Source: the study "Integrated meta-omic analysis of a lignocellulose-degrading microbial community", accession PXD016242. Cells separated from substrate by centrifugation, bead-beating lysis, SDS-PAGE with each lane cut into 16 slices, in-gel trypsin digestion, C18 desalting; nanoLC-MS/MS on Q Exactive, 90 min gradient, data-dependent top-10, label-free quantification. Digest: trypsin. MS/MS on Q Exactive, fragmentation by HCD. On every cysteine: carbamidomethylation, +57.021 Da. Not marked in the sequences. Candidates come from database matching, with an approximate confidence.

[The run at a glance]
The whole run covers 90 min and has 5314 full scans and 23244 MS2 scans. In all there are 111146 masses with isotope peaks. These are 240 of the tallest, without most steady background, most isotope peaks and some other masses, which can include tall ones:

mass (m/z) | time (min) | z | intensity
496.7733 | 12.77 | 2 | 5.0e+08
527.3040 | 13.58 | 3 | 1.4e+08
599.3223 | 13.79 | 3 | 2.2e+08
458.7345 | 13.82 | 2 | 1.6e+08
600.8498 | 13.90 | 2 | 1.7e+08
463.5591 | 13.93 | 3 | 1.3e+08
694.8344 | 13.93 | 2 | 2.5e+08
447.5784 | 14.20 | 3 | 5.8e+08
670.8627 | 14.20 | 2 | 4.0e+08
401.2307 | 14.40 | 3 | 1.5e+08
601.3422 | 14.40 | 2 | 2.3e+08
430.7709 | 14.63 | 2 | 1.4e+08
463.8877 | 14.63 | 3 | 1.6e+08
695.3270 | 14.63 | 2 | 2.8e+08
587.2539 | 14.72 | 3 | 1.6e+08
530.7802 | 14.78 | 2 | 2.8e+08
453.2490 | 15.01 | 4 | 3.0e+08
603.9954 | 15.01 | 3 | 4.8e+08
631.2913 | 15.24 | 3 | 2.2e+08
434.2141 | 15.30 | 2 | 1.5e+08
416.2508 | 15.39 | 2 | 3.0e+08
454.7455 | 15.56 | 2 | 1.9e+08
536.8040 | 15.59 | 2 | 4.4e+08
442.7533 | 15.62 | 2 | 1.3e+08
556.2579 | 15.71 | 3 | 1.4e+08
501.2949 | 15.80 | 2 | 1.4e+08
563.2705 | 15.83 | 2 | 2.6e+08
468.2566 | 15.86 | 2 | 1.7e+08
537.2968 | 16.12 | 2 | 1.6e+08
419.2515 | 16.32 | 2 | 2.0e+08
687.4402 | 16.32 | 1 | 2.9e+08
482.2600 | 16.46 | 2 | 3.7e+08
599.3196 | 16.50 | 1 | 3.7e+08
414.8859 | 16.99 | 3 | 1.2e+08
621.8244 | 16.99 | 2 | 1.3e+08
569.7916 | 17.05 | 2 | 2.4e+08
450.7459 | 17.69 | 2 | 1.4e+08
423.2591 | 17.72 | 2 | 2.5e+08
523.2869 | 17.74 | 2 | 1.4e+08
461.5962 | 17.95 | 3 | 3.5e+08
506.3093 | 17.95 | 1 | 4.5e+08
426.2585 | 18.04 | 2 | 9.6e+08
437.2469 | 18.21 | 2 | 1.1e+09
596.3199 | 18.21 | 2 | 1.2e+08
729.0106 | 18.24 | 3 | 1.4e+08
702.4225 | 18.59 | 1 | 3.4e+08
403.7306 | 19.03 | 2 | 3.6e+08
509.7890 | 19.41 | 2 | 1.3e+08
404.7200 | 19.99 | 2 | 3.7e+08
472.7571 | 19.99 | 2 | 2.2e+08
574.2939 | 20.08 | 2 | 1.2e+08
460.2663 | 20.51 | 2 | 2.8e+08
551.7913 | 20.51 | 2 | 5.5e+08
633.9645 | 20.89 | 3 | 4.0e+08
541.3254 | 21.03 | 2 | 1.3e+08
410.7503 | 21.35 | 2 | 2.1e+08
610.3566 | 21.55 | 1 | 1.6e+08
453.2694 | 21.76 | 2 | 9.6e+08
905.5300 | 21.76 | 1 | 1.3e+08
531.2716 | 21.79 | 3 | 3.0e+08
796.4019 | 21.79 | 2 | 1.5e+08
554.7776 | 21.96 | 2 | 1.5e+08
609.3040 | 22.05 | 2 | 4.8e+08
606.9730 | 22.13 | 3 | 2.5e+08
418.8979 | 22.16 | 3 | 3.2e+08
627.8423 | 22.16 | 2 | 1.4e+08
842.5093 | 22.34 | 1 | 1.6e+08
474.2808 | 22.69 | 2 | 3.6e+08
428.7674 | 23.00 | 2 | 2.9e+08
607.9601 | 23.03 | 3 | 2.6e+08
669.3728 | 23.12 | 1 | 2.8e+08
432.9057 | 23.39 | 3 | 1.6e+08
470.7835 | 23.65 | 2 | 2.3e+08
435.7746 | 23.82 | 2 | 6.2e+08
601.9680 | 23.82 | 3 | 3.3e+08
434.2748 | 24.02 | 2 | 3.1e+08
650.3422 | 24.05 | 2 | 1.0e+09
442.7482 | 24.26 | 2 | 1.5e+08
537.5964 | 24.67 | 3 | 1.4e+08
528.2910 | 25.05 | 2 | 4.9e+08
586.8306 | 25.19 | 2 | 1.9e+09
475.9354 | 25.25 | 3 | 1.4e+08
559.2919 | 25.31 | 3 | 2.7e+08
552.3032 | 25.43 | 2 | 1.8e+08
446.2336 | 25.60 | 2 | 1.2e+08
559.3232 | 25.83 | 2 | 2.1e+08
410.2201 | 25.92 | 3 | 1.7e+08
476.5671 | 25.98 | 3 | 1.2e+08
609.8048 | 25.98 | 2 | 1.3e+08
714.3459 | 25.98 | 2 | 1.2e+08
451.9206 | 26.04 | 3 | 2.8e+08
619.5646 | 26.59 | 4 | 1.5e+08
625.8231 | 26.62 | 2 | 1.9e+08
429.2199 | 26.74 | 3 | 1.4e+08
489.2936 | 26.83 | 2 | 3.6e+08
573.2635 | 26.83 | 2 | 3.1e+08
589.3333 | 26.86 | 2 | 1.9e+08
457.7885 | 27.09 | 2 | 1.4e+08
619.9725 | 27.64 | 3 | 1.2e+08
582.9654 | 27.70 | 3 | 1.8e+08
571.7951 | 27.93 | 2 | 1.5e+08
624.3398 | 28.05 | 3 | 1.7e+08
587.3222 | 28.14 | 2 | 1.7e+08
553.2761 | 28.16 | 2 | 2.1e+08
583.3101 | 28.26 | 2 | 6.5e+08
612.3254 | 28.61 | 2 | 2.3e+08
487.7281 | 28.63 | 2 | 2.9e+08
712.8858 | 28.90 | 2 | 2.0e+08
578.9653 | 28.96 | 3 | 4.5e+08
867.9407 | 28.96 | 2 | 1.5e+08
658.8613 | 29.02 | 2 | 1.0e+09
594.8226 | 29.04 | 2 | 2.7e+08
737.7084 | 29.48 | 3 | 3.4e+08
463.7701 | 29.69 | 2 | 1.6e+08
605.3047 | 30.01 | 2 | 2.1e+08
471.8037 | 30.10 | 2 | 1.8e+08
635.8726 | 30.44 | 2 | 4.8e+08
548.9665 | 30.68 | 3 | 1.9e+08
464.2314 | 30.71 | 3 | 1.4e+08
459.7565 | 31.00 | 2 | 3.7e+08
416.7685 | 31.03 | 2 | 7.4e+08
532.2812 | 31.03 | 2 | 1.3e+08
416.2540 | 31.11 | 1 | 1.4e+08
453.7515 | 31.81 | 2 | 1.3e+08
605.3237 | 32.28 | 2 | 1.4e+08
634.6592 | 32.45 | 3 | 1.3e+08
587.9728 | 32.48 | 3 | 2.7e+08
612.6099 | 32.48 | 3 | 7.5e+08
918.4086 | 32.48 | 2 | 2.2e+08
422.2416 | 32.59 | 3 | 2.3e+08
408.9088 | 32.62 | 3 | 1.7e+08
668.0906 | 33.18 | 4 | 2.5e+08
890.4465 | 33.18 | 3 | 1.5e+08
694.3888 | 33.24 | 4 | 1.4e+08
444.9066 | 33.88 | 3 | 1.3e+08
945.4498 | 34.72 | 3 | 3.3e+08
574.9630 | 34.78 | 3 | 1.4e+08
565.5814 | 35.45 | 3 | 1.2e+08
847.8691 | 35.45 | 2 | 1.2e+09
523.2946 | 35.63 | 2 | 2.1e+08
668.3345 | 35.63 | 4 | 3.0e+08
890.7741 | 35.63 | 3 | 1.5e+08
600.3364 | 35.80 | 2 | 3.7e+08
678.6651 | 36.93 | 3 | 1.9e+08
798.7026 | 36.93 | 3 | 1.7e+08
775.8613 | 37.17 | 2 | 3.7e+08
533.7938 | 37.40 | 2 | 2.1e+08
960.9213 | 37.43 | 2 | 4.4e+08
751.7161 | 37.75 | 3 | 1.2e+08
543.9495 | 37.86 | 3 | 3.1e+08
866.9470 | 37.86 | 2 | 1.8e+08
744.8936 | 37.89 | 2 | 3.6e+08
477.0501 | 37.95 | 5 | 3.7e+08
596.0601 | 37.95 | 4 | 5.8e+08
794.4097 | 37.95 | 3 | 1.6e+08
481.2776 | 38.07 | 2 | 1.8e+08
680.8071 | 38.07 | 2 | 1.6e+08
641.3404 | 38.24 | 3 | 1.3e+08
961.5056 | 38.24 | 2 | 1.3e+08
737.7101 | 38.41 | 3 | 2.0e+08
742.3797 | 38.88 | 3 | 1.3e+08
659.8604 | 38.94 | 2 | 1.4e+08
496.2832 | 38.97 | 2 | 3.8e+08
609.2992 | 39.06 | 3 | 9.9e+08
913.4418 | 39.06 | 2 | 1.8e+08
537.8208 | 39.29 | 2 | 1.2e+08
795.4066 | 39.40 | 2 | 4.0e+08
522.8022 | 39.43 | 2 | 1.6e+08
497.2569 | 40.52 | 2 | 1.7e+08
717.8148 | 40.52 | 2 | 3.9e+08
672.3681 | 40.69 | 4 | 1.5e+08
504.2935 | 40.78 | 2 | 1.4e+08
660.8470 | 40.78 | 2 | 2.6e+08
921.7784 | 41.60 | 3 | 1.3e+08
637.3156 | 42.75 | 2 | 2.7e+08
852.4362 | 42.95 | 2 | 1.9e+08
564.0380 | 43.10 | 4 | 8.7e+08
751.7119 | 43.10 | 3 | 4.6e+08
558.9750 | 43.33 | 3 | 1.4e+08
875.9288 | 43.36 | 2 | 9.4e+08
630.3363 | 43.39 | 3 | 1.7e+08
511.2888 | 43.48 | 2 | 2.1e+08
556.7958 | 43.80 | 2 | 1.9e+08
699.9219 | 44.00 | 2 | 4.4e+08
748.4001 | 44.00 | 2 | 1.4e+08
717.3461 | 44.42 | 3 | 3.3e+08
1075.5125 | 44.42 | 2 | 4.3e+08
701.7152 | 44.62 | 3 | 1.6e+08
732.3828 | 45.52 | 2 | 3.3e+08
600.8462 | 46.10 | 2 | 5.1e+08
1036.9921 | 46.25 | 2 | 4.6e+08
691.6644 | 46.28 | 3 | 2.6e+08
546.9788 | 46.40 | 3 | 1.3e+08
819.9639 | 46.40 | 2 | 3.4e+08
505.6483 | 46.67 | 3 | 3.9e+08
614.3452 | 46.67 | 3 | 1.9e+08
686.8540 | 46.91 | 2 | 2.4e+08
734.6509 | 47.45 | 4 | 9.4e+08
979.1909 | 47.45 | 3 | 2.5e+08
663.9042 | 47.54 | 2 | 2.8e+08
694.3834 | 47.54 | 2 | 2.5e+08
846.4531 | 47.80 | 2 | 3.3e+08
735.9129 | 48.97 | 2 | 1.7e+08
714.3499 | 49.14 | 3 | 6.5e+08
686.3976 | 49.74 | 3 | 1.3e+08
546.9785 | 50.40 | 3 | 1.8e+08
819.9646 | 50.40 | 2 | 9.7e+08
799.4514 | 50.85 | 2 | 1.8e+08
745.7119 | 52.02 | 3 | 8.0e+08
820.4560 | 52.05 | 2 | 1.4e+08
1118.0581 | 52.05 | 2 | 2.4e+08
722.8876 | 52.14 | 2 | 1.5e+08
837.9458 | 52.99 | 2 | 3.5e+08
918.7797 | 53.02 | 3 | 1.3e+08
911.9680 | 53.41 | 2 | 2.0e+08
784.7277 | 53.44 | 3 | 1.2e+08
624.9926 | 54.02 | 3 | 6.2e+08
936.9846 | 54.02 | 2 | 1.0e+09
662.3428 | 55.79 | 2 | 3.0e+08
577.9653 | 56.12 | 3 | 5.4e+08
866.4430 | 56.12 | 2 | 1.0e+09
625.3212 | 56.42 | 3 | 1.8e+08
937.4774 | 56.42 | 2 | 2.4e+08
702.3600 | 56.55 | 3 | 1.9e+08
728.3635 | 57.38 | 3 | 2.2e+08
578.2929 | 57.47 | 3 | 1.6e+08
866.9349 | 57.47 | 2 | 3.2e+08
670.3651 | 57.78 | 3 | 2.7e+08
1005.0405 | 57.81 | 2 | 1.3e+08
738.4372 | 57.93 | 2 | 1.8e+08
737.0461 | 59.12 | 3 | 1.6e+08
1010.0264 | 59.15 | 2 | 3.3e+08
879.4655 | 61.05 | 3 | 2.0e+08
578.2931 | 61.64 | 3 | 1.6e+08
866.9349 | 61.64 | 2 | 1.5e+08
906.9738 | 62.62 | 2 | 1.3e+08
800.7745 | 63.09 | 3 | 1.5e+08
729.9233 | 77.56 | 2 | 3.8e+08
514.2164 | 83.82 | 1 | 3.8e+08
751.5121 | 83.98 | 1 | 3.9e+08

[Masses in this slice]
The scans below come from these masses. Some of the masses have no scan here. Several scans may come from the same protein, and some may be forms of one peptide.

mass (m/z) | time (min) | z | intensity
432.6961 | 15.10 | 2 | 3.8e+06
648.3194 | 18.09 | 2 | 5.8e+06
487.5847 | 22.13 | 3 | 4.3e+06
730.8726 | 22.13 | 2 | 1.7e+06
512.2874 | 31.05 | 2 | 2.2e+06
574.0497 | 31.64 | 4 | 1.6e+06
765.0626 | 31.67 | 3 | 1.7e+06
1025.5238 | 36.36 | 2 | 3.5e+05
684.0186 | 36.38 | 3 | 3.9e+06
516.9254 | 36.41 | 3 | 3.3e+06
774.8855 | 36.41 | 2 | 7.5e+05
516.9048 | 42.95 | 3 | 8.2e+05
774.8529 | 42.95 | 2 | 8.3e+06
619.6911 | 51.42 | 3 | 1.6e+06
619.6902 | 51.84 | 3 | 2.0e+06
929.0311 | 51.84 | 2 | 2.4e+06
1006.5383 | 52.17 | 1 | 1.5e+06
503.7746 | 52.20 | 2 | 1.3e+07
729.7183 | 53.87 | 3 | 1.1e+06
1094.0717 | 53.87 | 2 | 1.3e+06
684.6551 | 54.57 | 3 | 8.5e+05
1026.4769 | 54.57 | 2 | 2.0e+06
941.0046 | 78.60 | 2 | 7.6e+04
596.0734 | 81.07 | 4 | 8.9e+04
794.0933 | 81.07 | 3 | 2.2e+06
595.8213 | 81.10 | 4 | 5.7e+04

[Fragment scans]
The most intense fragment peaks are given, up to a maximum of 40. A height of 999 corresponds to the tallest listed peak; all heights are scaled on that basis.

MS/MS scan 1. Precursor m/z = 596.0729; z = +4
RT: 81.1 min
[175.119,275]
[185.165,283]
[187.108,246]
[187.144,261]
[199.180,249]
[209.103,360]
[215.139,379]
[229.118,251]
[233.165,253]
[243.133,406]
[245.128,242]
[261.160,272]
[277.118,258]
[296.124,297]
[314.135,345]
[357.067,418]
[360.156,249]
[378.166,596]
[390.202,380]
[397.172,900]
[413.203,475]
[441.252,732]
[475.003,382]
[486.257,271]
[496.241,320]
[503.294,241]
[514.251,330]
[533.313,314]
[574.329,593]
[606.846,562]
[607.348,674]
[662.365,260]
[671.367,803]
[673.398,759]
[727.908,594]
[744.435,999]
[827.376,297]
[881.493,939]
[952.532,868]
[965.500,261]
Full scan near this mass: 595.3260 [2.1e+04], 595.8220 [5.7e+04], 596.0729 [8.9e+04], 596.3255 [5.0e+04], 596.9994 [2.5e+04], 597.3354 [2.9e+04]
Peptide call: EGLDVPSEVIEFIAHAVATNIR at M+1
Confidence: 0.99
Could also be: none found
Peak assignments:
  175.119 y1
  503.294 y4
  574.329 y5
  673.398 y6
  744.435 y7
  881.493 y8
  441.252 y8^2+
  952.532 y9
  533.313 y10^2+
  606.846 y11^2+
  671.367 y12^2+
  727.908 y13^2+
  514.251 b5
  827.376 b8
  662.365 y12-H2O^2+
  397.172 b4-H2O
  496.241 b5-H2O
  486.257 a5
  209.103 int(AH)
  215.139 int(IE-CO)
  229.118 int(LD)
  233.165 int(FI-CO)
  243.133 int(IE)
  261.160 int(FI)
  277.118 int(EF)
  296.124 int(PSE-H2O)
  314.135 int(PSE)
  390.202 int(IEF)
  413.203 int(VPSE)
  607.348 y11^2+ M+1

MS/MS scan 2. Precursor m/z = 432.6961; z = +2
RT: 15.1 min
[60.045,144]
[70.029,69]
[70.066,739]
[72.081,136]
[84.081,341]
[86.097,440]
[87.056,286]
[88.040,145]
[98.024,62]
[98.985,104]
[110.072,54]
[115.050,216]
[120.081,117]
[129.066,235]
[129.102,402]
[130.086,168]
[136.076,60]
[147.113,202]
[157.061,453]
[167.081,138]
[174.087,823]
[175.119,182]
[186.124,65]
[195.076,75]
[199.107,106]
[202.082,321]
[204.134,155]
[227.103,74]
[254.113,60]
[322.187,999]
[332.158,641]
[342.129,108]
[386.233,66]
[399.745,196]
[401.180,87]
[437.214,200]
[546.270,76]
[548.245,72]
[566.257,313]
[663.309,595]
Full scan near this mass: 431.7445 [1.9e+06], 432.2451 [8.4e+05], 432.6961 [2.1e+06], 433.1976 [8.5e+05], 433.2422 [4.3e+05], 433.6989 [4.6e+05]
Peptide call: NSPEDFR
Confidence: 0.99
Could also be: none found
Peak assignments:
  175.119 y1
  322.187 y2
  437.214 y3
  566.257 y4
  663.309 y5
  332.158 y5^2+
  202.082 b2
  548.245 y4-H2O
  87.056 a1
  174.087 a2
  199.107 int(PE-CO)
  227.103 int(PE)
  342.129 int(PED)
  60.045 immonium S
  70.066 immonium P
  88.040 immonium D
  120.081 immonium F

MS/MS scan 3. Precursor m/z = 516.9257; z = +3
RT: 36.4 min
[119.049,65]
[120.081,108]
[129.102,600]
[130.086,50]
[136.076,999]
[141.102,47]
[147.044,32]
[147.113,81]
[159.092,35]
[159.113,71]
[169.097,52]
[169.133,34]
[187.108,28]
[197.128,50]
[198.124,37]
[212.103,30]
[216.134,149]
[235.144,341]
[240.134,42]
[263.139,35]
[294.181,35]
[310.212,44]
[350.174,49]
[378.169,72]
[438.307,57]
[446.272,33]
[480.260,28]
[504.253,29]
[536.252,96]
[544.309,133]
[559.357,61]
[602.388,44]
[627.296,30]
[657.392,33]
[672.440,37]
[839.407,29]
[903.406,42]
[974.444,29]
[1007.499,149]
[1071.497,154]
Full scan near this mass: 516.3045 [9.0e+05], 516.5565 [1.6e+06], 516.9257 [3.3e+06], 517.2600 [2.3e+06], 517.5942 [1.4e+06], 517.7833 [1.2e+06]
Peptide call: YVSKPAFEM(+15.99)WFK
Confidence: 0.99
Could also be: none found
Peak assignments:
  147.113 y1
  294.181 y2
  480.260 y3
  627.296 y4
  903.406 y6
  974.444 y7
  1071.497 y8
  536.252 y8^2+
  263.139 b2
  350.174 b3
  129.102 y1-H2O
  130.086 y1-NH3
  839.407 y6-CH4SO
  1007.499 y8-CH4SO
  504.253 y8-CH4SO^2+
  235.144 a2
  141.102 int(PA-CO)
  159.113 int(VS-CO)
  169.097 int(PA)
  187.108 int(VS)
  198.124 int(SK-H2O)
  216.134 int(SK)
  120.081 immonium F
  136.076 immonium Y
  159.092 immonium W

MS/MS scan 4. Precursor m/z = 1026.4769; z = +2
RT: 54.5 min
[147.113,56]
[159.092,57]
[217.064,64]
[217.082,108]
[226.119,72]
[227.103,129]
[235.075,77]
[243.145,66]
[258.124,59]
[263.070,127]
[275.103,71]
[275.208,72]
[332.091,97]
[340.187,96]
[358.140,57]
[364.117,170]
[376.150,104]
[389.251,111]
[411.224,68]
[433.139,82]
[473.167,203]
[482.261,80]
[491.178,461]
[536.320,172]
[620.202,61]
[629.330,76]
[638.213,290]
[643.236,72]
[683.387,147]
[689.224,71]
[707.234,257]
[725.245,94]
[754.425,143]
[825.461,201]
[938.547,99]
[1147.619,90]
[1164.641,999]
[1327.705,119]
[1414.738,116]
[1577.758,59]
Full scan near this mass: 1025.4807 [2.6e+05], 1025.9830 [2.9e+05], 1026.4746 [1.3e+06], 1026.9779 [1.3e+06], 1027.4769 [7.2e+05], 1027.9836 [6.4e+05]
Peptide call: (-17.03)-QYTDM(+15.99)SYPEIAAFFNKK
Confidence: 0.99
Could also be: none found
Peak assignments:
  147.113 y1
  275.208 y2
  389.251 y3
  536.320 y4
  683.387 y5
  754.425 y6
  825.461 y7
  938.547 y8
  1164.641 y10
  1327.705 y11
  1414.738 y12
  275.103 b2
  376.150 b3
  491.178 b4
  638.213 b5
  725.245 b6
  1147.619 y10-NH3
  358.140 b3-H2O
  473.167 b4-H2O
  620.202 b5-H2O
  707.234 b6-H2O
  217.064 int(M(+15.99)S-H2O)
  217.082 int(TD)
  227.103 int(PE)
  235.075 int(M(+15.99)S)
  243.145 int(NK)
  263.070 int(DM(+15.99))
  340.187 int(PEI)
  364.117 int(TDM(+15.99))
  411.224 int(PEIA)
  482.261 int(PEIAA)
  629.330 int(PEIAAF)

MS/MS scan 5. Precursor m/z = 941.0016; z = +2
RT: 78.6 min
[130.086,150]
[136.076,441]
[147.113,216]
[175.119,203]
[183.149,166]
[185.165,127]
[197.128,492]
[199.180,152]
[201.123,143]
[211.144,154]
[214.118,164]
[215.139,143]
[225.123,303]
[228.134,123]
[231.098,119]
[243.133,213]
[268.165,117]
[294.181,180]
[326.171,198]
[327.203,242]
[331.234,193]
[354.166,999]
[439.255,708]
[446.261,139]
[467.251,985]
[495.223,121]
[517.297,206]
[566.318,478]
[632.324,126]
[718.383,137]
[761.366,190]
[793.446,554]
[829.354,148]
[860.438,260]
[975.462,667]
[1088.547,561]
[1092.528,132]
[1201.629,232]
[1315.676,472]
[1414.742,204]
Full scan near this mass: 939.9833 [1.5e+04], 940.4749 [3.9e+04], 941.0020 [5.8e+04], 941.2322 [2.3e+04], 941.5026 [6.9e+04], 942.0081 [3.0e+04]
Peptide call: (-17.03)-QLEIVNLIDVEDADAIK
Confidence: 0.99
Could also be: none found
Peak assignments:
  147.113 y1
  331.234 y3
  446.261 y4
  517.297 y5
  632.324 y6
  761.366 y7
  860.438 y8
  975.462 y9
  1088.547 y10
  1201.629 y11
  1315.676 y12
  1414.742 y13
  225.123 b2
  354.166 b3
  467.251 b4
  566.318 b5
  793.446 b7
  130.086 y1-NH3
  197.128 a2
  326.171 a3
  439.255 a4
  214.118 int(VN)
  215.139 int(LE-CO)
  228.134 int(NL)
  243.133 int(LE)
  327.203 int(IVN)

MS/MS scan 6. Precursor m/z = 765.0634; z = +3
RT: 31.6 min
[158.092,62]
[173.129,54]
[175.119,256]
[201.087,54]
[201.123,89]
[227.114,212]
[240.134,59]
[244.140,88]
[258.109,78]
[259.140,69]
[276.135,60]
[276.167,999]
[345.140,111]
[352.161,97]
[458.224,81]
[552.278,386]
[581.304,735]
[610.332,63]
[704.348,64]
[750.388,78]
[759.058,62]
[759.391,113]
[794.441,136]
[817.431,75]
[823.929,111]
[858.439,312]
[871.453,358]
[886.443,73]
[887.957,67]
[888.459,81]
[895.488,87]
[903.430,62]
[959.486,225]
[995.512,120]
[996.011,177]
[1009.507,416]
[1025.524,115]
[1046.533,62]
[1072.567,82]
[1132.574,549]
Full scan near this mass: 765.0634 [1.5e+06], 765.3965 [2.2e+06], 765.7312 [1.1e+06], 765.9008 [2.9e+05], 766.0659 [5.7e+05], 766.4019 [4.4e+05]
Peptide call: SRFQQGLTVDIQRPDFETR
Confidence: 0.99
Could also be: none found
Peak assignments:
  175.119 y1
  276.167 y2
  552.278 y4
  581.304 y9^2+
  823.929 y14^2+
  887.957 y15^2+
  1025.524 y17^2+
  244.140 b2
  704.348 b6
  817.431 b7
  1132.574 b10
  871.453 b15^2+
  1009.507 b17^2+
  158.092 y1-NH3
  259.140 y2-NH3
  903.430 y7-NH3
  227.114 b2-NH3
  759.058 prec-H2O^3+
  759.391 prec-NH3^3+
  173.129 int(TV-CO)
  201.123 int(TV)
  276.135 int(FQ)
  888.459 y15^2+ M+1

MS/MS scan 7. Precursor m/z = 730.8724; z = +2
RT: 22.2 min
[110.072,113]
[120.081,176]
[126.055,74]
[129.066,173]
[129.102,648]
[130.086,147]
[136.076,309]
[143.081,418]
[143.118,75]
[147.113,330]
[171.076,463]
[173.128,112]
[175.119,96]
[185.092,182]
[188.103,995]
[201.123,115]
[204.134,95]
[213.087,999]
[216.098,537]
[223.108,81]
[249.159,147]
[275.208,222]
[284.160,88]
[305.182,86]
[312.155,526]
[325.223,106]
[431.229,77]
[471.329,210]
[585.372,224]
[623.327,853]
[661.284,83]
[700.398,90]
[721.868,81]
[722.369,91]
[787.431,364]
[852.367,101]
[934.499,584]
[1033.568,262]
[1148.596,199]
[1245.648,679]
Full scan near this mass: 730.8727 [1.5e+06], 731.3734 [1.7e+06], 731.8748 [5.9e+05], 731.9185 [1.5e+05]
Peptide call: NTPDVFSDNPVKK
Confidence: 0.99
Could also be: none found
Peak assignments:
  147.113 y1
  275.208 y2
  471.329 y4
  585.372 y5
  700.398 y6
  787.431 y7
  934.499 y8
  1033.568 y9
  1148.596 y10
  1245.648 y11
  623.327 y11^2+
  216.098 b2
  129.102 y1-H2O
  130.086 y1-NH3
  188.103 a2
  721.868 prec-H2O^2+
  185.092 int(PD-CO)
  213.087 int(PD)
  312.155 int(PDV)
  325.223 int(PVK)
  661.284 int(PDVFSD)
  120.081 immonium F
  722.369 prec-H2O^2+ M+1

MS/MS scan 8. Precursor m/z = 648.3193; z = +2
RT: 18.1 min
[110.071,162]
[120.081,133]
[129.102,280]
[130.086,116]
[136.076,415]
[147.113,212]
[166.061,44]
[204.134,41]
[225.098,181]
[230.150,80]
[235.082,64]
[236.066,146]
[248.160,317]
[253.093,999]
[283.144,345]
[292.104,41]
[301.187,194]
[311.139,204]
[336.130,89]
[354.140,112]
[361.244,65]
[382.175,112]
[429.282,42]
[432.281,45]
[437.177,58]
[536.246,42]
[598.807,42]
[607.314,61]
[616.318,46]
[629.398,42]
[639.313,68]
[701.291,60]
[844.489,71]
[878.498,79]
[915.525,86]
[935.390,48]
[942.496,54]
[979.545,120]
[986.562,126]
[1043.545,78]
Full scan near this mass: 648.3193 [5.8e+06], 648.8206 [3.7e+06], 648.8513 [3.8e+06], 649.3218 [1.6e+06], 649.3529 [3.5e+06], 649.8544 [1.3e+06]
Peptide call: DHTTVM(+15.99)YAITK
Confidence: 0.99
Could also be: none found
Peak assignments:
  147.113 y1
  248.160 y2
  361.244 y3
  432.281 y4
  942.496 y8
  1043.545 y9
  253.093 b2
  354.140 b3
  701.291 b6
  935.390 b8
  129.102 y1-H2O
  130.086 y1-NH3
  230.150 y2-H2O
  878.498 y8-CH4SO
  979.545 y9-CH4SO
  235.082 b2-H2O
  336.130 b3-H2O
  437.177 b4-H2O
  536.246 b5-H2O
  225.098 a2
  616.318 prec-CH4SO^2+
  639.313 prec-H2O^2+
  110.071 immonium H
  136.076 immonium Y
Looks chimeric with: YFAASQSLKPGK (2+, m/z 648.85): y2 204.134, y3 301.187, b2 311.139, b3 382.175, y4 429.282, y6 629.398, y8 844.489, y9 915.525, y10 986.562

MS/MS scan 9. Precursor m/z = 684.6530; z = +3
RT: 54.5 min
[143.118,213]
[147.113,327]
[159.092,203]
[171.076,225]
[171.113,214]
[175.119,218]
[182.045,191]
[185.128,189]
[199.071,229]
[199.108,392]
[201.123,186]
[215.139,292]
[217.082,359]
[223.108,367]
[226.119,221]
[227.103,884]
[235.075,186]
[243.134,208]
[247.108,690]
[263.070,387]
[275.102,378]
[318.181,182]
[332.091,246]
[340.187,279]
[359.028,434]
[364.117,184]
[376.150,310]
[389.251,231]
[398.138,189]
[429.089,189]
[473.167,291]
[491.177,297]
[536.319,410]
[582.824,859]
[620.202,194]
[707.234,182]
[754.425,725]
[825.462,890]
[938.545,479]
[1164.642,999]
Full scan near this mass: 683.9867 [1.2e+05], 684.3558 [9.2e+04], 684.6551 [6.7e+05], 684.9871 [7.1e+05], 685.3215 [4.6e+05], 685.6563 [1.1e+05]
The same neutral mass as scan 4, in a different charge state and at about the same time. Recurring here: that scan's b4, y1, y3, y4, y6, y7, y8 and y10.
Peptide call: (-17.03)-QYTDM(+15.99)SYPEIAAFFNKK
Confidence: 0.99
Could also be: none found
Peak assignments:
  147.113 y1
  389.251 y3
  536.319 y4
  754.425 y6
  825.462 y7
  938.545 y8
  1164.642 y10
  582.824 y10^2+
  275.102 b2
  376.150 b3
  491.177 b4
  473.167 b4-H2O
  620.202 b5-H2O
  707.234 b6-H2O
  247.108 a2
  185.128 int(IA)
  199.071 int(TD-H2O)
  199.108 int(PE-CO)
  215.139 int(EI-CO)
  217.082 int(TD)
  227.103 int(PE)
  235.075 int(M(+15.99)S)
  243.134 int(EI)
  263.070 int(DM(+15.99))
  340.187 int(PEI)
  364.117 int(TDM(+15.99))
  398.138 int(M(+15.99)SY)

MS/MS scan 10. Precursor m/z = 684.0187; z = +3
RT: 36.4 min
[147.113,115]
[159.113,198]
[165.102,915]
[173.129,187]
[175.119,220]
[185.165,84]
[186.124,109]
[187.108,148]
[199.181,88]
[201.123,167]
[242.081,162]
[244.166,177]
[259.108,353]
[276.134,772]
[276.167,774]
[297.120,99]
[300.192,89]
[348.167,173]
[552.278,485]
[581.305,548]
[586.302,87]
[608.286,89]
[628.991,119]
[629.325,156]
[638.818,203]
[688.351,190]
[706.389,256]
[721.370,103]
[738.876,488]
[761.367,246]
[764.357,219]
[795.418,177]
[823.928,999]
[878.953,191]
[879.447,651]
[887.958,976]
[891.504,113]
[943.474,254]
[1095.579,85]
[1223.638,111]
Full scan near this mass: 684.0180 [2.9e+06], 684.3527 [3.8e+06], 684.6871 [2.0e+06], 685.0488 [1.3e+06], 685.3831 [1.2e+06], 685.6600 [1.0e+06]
Against scan 6, the neutral mass is about 243.13 Da lighter. Shared peaks include scan 6's y1, y2, y4, y9^2+ and y14^2+.
Peptide call: FQQGLTVDIQRPDFETR
Confidence: 0.99
Could also be: none found
Peak assignments:
  175.119 y1
  276.167 y2
  552.278 y4
  764.357 y6
  581.305 y9^2+
  638.818 y10^2+
  688.351 y11^2+
  738.876 y12^2+
  795.418 y13^2+
  823.928 y14^2+
  276.134 b2
  879.447 y15-NH3^2+
  943.474 y16-NH3^2+
  259.108 b2-NH3
  173.129 int(TV-CO)
  201.123 int(TV)

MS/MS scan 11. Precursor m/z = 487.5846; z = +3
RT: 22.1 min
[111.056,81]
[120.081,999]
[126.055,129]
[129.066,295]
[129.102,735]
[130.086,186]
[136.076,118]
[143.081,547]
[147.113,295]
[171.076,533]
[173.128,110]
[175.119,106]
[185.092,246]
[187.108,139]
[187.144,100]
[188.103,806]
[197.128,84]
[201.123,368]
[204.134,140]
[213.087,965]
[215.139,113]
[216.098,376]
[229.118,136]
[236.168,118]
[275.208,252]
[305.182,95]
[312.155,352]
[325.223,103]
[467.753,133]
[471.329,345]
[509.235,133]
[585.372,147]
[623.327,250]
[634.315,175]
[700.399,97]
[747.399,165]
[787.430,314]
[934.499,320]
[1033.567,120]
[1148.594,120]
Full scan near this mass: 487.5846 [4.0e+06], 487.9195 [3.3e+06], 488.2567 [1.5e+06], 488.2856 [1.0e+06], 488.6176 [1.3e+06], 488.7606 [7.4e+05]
Same neutral mass as scan 7, in a different charge state and at about the same time. Recurring here: scan 7's y4, y5, y6, y7, y8, y9, y10 and y11^2+.
Peptide call: NTPDVFSDNPVKK
Confidence: 0.99
Could also be: none found
Peak assignments:
  147.113 y1
  275.208 y2
  471.329 y4
  236.168 y4^2+
  585.372 y5
  700.399 y6
  787.430 y7
  934.499 y8
  467.753 y8^2+
  1033.567 y9
  1148.594 y10
  623.327 y11^2+
  216.098 b2
  129.102 y1-H2O
  130.086 y1-NH3
  509.235 b5-H2O
  188.103 a2
  185.092 int(PD-CO)
  197.128 int(PV)
  213.087 int(PD)
  312.155 int(PDV)
  325.223 int(PVK)
  120.081 immonium F

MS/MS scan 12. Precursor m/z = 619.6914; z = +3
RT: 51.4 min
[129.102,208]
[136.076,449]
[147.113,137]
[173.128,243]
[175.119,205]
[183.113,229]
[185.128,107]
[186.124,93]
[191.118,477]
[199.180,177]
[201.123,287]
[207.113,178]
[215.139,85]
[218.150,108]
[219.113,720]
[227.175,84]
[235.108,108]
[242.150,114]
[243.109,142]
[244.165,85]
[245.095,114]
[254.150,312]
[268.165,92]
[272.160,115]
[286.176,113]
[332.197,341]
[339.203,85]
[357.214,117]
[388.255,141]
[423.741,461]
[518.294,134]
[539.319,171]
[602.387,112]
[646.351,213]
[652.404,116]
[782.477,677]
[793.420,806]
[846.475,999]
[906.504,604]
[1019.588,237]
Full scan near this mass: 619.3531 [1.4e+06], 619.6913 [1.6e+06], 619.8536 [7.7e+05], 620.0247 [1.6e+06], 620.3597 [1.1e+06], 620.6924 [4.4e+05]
Peptide call: VTALATLQNVPM(+15.99)TLGLAK
Confidence: 0.90
Could also be: none found
Peak assignments:
  147.113 y1
  218.150 y2
  388.255 y4
  602.387 y6
  846.475 y8
  423.741 y8^2+
  201.123 b2
  272.160 b3
  129.102 y1-H2O
  782.477 y8-CH4SO
  183.113 b2-H2O
  254.150 b3-H2O
  539.319 b6-H2O
  652.404 b7-H2O
  173.128 a2
  244.165 a3
  242.150 int(GLA)
  268.165 int(TAL-H2O)
  286.176 int(TAL)
  357.214 int(TALA)

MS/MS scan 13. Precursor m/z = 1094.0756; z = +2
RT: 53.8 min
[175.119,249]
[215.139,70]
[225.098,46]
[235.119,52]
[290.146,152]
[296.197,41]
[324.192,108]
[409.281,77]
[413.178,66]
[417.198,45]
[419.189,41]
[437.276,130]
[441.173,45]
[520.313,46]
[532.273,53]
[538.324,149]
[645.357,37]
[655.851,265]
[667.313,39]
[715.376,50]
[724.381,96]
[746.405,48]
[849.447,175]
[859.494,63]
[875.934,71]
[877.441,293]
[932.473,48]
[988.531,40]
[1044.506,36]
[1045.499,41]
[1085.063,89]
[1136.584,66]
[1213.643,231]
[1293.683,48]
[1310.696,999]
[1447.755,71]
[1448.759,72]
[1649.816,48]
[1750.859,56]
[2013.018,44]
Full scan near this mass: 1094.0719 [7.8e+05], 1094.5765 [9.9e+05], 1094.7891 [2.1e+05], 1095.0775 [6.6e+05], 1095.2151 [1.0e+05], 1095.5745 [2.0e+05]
Peptide call: (-17.03)-QIVITSDHPPQELTLLEDR
Confidence: 0.99
Could also be: none found
Peak assignments:
  175.119 y1
  290.146 y2
  419.189 y3
  532.273 y4
  645.357 y5
  746.405 y6
  859.494 y7
  988.531 y8
  1213.643 y10
  1310.696 y11
  655.851 y11^2+
  1447.755 y12
  724.381 y12^2+
  1649.816 y14
  1750.859 y15
  875.934 y15^2+
  932.473 y16^2+
  324.192 b3
  437.276 b4
  538.324 b5
  877.441 b8
  2013.018 b18
  715.376 y12-H2O^2+
  520.313 b5-H2O
  296.197 a3
  409.281 a4
  849.447 a8
  1085.063 prec-H2O^2+
  215.139 int(IT)
  235.119 int(HP)
  417.198 int(ITSD)
  441.173 int(TSDH)
  1448.759 y12 M+1

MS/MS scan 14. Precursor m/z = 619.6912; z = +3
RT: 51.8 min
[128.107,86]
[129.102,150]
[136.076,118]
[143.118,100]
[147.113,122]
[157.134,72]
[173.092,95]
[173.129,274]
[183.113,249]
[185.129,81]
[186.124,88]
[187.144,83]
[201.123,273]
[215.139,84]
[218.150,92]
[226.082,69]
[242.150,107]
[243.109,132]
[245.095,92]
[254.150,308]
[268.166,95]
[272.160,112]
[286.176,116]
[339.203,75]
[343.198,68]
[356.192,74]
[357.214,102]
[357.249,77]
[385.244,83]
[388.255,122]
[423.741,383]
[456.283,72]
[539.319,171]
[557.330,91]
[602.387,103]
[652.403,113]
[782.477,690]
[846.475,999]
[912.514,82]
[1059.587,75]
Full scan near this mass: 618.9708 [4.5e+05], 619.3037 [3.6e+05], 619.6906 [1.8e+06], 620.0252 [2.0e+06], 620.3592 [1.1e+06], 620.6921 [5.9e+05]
The same precursor as scan 12 and at about the same time. Shared peaks include scan 12's b2, b3, y1, y2, y4, y6, y8 and y8^2+.
Peptide call: VTALATLQNVPM(+15.99)TLGLAK
Confidence: 0.99
Could also be: none found
Peak assignments:
  147.113 y1
  218.150 y2
  388.255 y4
  602.387 y6
  846.475 y8
  423.741 y8^2+
  1059.587 y10
  201.123 b2
  272.160 b3
  385.244 b4
  456.283 b5
  557.330 b6
  912.514 b9
  129.102 y1-H2O
  782.477 y8-CH4SO
  183.113 b2-H2O
  254.150 b3-H2O
  539.319 b6-H2O
  652.403 b7-H2O
  173.129 a2
  357.249 a4
  157.134 int(AL-CO)
  173.092 int(TA)
  185.129 int(AL)
  187.144 int(TL-CO)
  215.139 int(TL)
  242.150 int(LQ)
  243.109 int(QN)
  245.095 int(PM(+15.99))
  268.166 int(TAL-H2O)
  286.176 int(TAL)
  343.198 int(TLQ)
  356.192 int(LQN)
  357.214 int(TALA)

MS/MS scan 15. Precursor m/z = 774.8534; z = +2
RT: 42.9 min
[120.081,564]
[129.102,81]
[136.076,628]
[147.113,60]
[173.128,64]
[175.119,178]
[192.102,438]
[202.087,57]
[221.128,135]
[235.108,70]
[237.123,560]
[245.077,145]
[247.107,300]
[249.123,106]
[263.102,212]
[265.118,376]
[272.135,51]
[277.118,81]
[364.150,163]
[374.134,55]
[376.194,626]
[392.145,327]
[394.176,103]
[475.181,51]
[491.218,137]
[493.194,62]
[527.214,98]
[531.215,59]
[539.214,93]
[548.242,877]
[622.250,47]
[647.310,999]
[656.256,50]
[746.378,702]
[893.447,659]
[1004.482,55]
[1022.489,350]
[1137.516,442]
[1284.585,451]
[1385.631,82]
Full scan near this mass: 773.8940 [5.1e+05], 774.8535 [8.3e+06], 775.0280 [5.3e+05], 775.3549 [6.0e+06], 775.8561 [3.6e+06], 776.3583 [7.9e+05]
Peptide call: YTFDEFVVGDSNR
Confidence: 0.99
Could also be: none found
Peak assignments:
  175.119 y1
  376.194 y3
  491.218 y4
  548.242 y5
  647.310 y6
  746.378 y7
  893.447 y8
  1022.489 y9
  1137.516 y10
  1284.585 y11
  1385.631 y12
  265.118 b2
  527.214 b4
  656.256 b5
  272.135 y2-NH3
  531.215 y5-NH3
  1004.482 y9-H2O
  247.107 b2-H2O
  394.176 b3-H2O
  237.123 a2
  221.128 int(TF-CO)
  235.108 int(FD-CO)
  245.077 int(DE)
  249.123 int(TF)
  263.102 int(FD)
  277.118 int(EF)
  364.150 int(TFD)
  374.134 int(FDE-H2O)
  392.145 int(FDE)
  493.194 int(TFDE)
  539.214 int(FDEF)
  120.081 immonium F
  136.076 immonium Y

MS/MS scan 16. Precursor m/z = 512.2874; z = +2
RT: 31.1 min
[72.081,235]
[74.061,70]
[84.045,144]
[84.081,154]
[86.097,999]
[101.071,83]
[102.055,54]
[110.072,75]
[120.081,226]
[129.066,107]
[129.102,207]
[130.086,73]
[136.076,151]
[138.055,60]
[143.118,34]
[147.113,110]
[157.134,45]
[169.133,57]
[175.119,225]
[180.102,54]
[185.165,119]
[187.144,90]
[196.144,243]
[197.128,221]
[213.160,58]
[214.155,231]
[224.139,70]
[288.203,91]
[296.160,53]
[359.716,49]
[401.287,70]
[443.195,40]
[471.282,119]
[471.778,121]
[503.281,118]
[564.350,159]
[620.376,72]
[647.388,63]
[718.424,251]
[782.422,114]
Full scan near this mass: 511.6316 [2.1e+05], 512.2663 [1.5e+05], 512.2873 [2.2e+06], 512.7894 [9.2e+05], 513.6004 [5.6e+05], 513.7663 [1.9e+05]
Peptide call: QIAM(+15.99)YLIR
Confidence: 0.99
Could also be: none found
Peak assignments:
  175.119 y1
  288.203 y2
  401.287 y3
  564.350 y4
  782.422 y6
  647.388 y5-CH4SO
  718.424 y6-CH4SO
  224.139 b2-H2O
  296.160 b3-NH3
  443.195 b4-NH3
  101.071 a1
  214.155 a2
  503.281 prec-H2O^2+
  84.045 immonium Q-NH3
  86.097 immonium L/I
  136.076 immonium Y

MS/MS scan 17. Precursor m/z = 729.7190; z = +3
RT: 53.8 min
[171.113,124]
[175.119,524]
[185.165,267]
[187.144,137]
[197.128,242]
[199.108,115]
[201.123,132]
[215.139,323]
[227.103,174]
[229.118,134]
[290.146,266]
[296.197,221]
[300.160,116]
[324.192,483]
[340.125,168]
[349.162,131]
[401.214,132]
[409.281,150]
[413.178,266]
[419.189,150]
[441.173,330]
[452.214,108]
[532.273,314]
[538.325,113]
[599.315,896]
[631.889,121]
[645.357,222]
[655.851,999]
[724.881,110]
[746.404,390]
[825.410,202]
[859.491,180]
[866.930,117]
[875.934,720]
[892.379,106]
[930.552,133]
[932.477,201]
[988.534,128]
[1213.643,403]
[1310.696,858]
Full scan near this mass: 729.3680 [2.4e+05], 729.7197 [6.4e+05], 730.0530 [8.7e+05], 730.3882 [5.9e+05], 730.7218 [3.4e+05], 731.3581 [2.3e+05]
Same neutral mass as scan 13, in a different charge state and at about the same time. Shared peaks include that scan's y6, y7, y8, y10, y11, y11^2+, y15^2+ and y16^2+.
Peptide call: (-17.03)-QIVITSDHPPQELTLLEDR
Confidence: 0.99
Could also be: none found
Peak assignments:
  175.119 y1
  290.146 y2
  419.189 y3
  532.273 y4
  645.357 y5
  746.404 y6
  859.491 y7
  988.534 y8
  1213.643 y10
  1310.696 y11
  655.851 y11^2+
  825.410 y14^2+
  875.934 y15^2+
  932.477 y16^2+
  324.192 b3
  538.325 b5
  866.930 y15-H2O^2+
  197.128 a2
  296.197 a3
  187.144 int(IT-CO)
  215.139 int(IT)
  340.125 int(SDH)
  441.173 int(TSDH)
  452.214 int(PPQE)

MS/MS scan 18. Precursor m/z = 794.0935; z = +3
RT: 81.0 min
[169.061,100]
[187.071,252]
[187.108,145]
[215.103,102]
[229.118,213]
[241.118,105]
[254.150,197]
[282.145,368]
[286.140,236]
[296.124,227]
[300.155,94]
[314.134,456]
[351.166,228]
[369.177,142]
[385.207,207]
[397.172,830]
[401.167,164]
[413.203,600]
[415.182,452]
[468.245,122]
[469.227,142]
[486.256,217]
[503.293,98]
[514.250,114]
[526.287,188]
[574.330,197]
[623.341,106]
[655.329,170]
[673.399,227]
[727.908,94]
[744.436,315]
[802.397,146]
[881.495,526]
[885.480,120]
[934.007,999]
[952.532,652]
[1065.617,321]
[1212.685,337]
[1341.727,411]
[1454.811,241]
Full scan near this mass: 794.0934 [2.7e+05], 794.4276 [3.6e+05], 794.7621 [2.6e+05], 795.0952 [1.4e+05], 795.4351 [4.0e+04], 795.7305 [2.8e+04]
Peptide call: EGLDVPSEVIEFIAHAVATNIR
Confidence: 0.99
Could also be: none found
Peak assignments:
  503.293 y4
  574.330 y5
  673.399 y6
  744.436 y7
  881.495 y8
  952.532 y9
  1065.617 y10
  1212.685 y11
  1341.727 y12
  1454.811 y13
  727.908 y13^2+
  885.480 y16^2+
  934.007 y17^2+
  187.071 b2
  300.155 b3
  415.182 b4
  514.250 b5
  169.061 b2-H2O
  282.145 b3-H2O
  397.172 b4-H2O
  486.256 a5
  187.108 int(DV-CO)
  215.103 int(DV)
  229.118 int(LD)
  286.140 int(GLD)
  296.124 int(PSE-H2O)
  314.134 int(PSE)
  385.207 int(GLDV)
  413.203 int(VPSE)
  526.287 int(PSEVI)
  655.329 int(PSEVIE)

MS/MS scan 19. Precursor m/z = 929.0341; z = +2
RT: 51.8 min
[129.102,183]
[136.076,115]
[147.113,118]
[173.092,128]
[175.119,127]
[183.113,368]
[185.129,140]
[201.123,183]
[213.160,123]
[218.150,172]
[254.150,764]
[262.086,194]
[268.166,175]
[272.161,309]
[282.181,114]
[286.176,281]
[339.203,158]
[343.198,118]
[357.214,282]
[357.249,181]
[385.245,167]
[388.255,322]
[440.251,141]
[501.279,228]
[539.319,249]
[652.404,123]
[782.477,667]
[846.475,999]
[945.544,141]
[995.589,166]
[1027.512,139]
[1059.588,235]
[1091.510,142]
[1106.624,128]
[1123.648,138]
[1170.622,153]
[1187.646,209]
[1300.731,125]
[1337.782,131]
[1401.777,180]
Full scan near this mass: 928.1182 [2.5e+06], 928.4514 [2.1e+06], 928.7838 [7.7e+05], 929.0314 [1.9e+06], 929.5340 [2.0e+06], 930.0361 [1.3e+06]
The same neutral mass as scan 12, at another charge and at about the same time. Recurring here: that scan's b2, b3, y1, y2, y4 and y8.
Peptide call: VTALATLQNVPM(+15.99)TLGLAK
Confidence: 0.99
Could also be: none found
Peak assignments:
  147.113 y1
  218.150 y2
  388.255 y4
  846.475 y8
  945.544 y9
  1059.588 y10
  1187.646 y11
  1300.731 y12
  1401.777 y13
  201.123 b2
  272.161 b3
  385.245 b4
  129.102 y1-H2O
  782.477 y8-CH4SO
  995.589 y10-CH4SO
  1123.648 y11-CH4SO
  1170.622 y11-NH3
  1337.782 y13-CH4SO
  183.113 b2-H2O
  254.150 b3-H2O
  539.319 b6-H2O
  652.404 b7-H2O
  357.249 a4
  173.092 int(TA)
  185.129 int(AL)
  268.166 int(TAL-H2O)
  286.176 int(TAL)
  343.198 int(TLQ)
  357.214 int(TALA)

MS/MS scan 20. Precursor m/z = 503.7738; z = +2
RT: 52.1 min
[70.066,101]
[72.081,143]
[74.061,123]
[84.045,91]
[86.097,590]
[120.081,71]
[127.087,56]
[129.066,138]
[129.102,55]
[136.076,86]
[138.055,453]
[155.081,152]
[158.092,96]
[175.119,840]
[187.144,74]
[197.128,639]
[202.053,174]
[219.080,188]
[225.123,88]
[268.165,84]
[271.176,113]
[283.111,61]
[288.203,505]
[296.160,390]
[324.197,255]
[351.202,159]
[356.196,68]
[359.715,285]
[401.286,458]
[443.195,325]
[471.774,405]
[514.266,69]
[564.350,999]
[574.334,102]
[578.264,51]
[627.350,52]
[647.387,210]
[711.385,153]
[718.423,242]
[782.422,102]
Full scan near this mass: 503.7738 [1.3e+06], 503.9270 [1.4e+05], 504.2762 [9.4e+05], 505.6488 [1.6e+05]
Against scan 16, the neutral mass is about 17.03 Da lighter. Recurring here: that scan's y1, y2, y3, y4 and y6.
Peptide call: (-17.03)-QIAM(+15.99)YLIR
Confidence: 0.99
Could also be: none found
Peak assignments:
  175.119 y1
  288.203 y2
  401.286 y3
  564.350 y4
  711.385 y5
  356.196 y5^2+
  782.422 y6
  225.123 b2
  296.160 b3
  443.195 b4
  158.092 y1-NH3
  271.176 y2-NH3
  647.387 y5-CH4SO
  324.197 y5-CH4SO^2+
  718.423 y6-CH4SO
  84.045 a1
  197.128 a2
  268.165 a3
  471.774 prec-CH4SO^2+
  219.080 int(AM(+15.99))
  86.097 immonium L/I
  136.076 immonium Y

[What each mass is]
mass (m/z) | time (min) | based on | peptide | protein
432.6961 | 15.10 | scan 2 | NSPEDFR | dnaA
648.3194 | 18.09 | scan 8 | DHTTVM(+15.99)YAITK | dnaA
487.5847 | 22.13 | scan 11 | NTPDVFSDNPVKK | dnaA
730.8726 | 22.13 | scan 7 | NTPDVFSDNPVKK | dnaA
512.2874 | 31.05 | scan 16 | QIAM(+15.99)YLIR | dnaA
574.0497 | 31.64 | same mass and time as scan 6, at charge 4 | SRFQQGLTVDIQRPDFETR | dnaA
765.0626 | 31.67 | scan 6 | SRFQQGLTVDIQRPDFETR | dnaA
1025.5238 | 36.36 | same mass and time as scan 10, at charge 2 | FQQGLTVDIQRPDFETR | dnaA
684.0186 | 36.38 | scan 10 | FQQGLTVDIQRPDFETR | dnaA
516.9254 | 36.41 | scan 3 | YVSKPAFEM(+15.99)WFK | dnaA
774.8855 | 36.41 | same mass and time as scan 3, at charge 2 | YVSKPAFEM(+15.99)WFK | dnaA
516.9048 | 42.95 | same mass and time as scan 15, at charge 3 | YTFDEFVVGDSNR | dnaA
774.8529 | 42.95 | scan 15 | YTFDEFVVGDSNR | dnaA
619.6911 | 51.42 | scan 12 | VTALATLQNVPM(+15.99)TLGLAK | dnaA
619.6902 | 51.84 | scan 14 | VTALATLQNVPM(+15.99)TLGLAK | dnaA
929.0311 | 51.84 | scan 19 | VTALATLQNVPM(+15.99)TLGLAK | dnaA
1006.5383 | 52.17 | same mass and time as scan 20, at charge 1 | (-17.03)-QIAM(+15.99)YLIR | dnaA
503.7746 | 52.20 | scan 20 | (-17.03)-QIAM(+15.99)YLIR | dnaA
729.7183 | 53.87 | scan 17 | (-17.03)-QIVITSDHPPQELTLLEDR | dnaA
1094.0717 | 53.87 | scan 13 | (-17.03)-QIVITSDHPPQELTLLEDR | dnaA
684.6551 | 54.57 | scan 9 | (-17.03)-QYTDM(+15.99)SYPEIAAFFNKK | dnaA
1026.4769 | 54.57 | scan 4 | (-17.03)-QYTDM(+15.99)SYPEIAAFFNKK | dnaA
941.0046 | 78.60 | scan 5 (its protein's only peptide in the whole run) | (-17.03)-QLEIVNLIDVEDADAIK | mtrA1 (rests on one peptide)
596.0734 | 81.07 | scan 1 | EGLDVPSEVIEFIAHAVATNIR at M+1 | dnaA
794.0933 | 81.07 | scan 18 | EGLDVPSEVIEFIAHAVATNIR | dnaA
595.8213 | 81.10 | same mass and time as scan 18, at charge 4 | EGLDVPSEVIEFIAHAVATNIR | dnaA

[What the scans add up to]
- Scans 1, 2, 3, 4, 6, 7, 8, 9, 10, 11, 12, 13, 14, 15, 16, 17, 18, 19 and 20: 12 peptides of Chromosomal replication initiator protein DnaA (dnaA, B5Y6N7, Coprothermobacter proteolyticus). These scans cover residues 119-130, 185-197, 210-222, 292-298, 338-356, 359-377, 388-409, 418-435 and 483-518 of its 543 residues.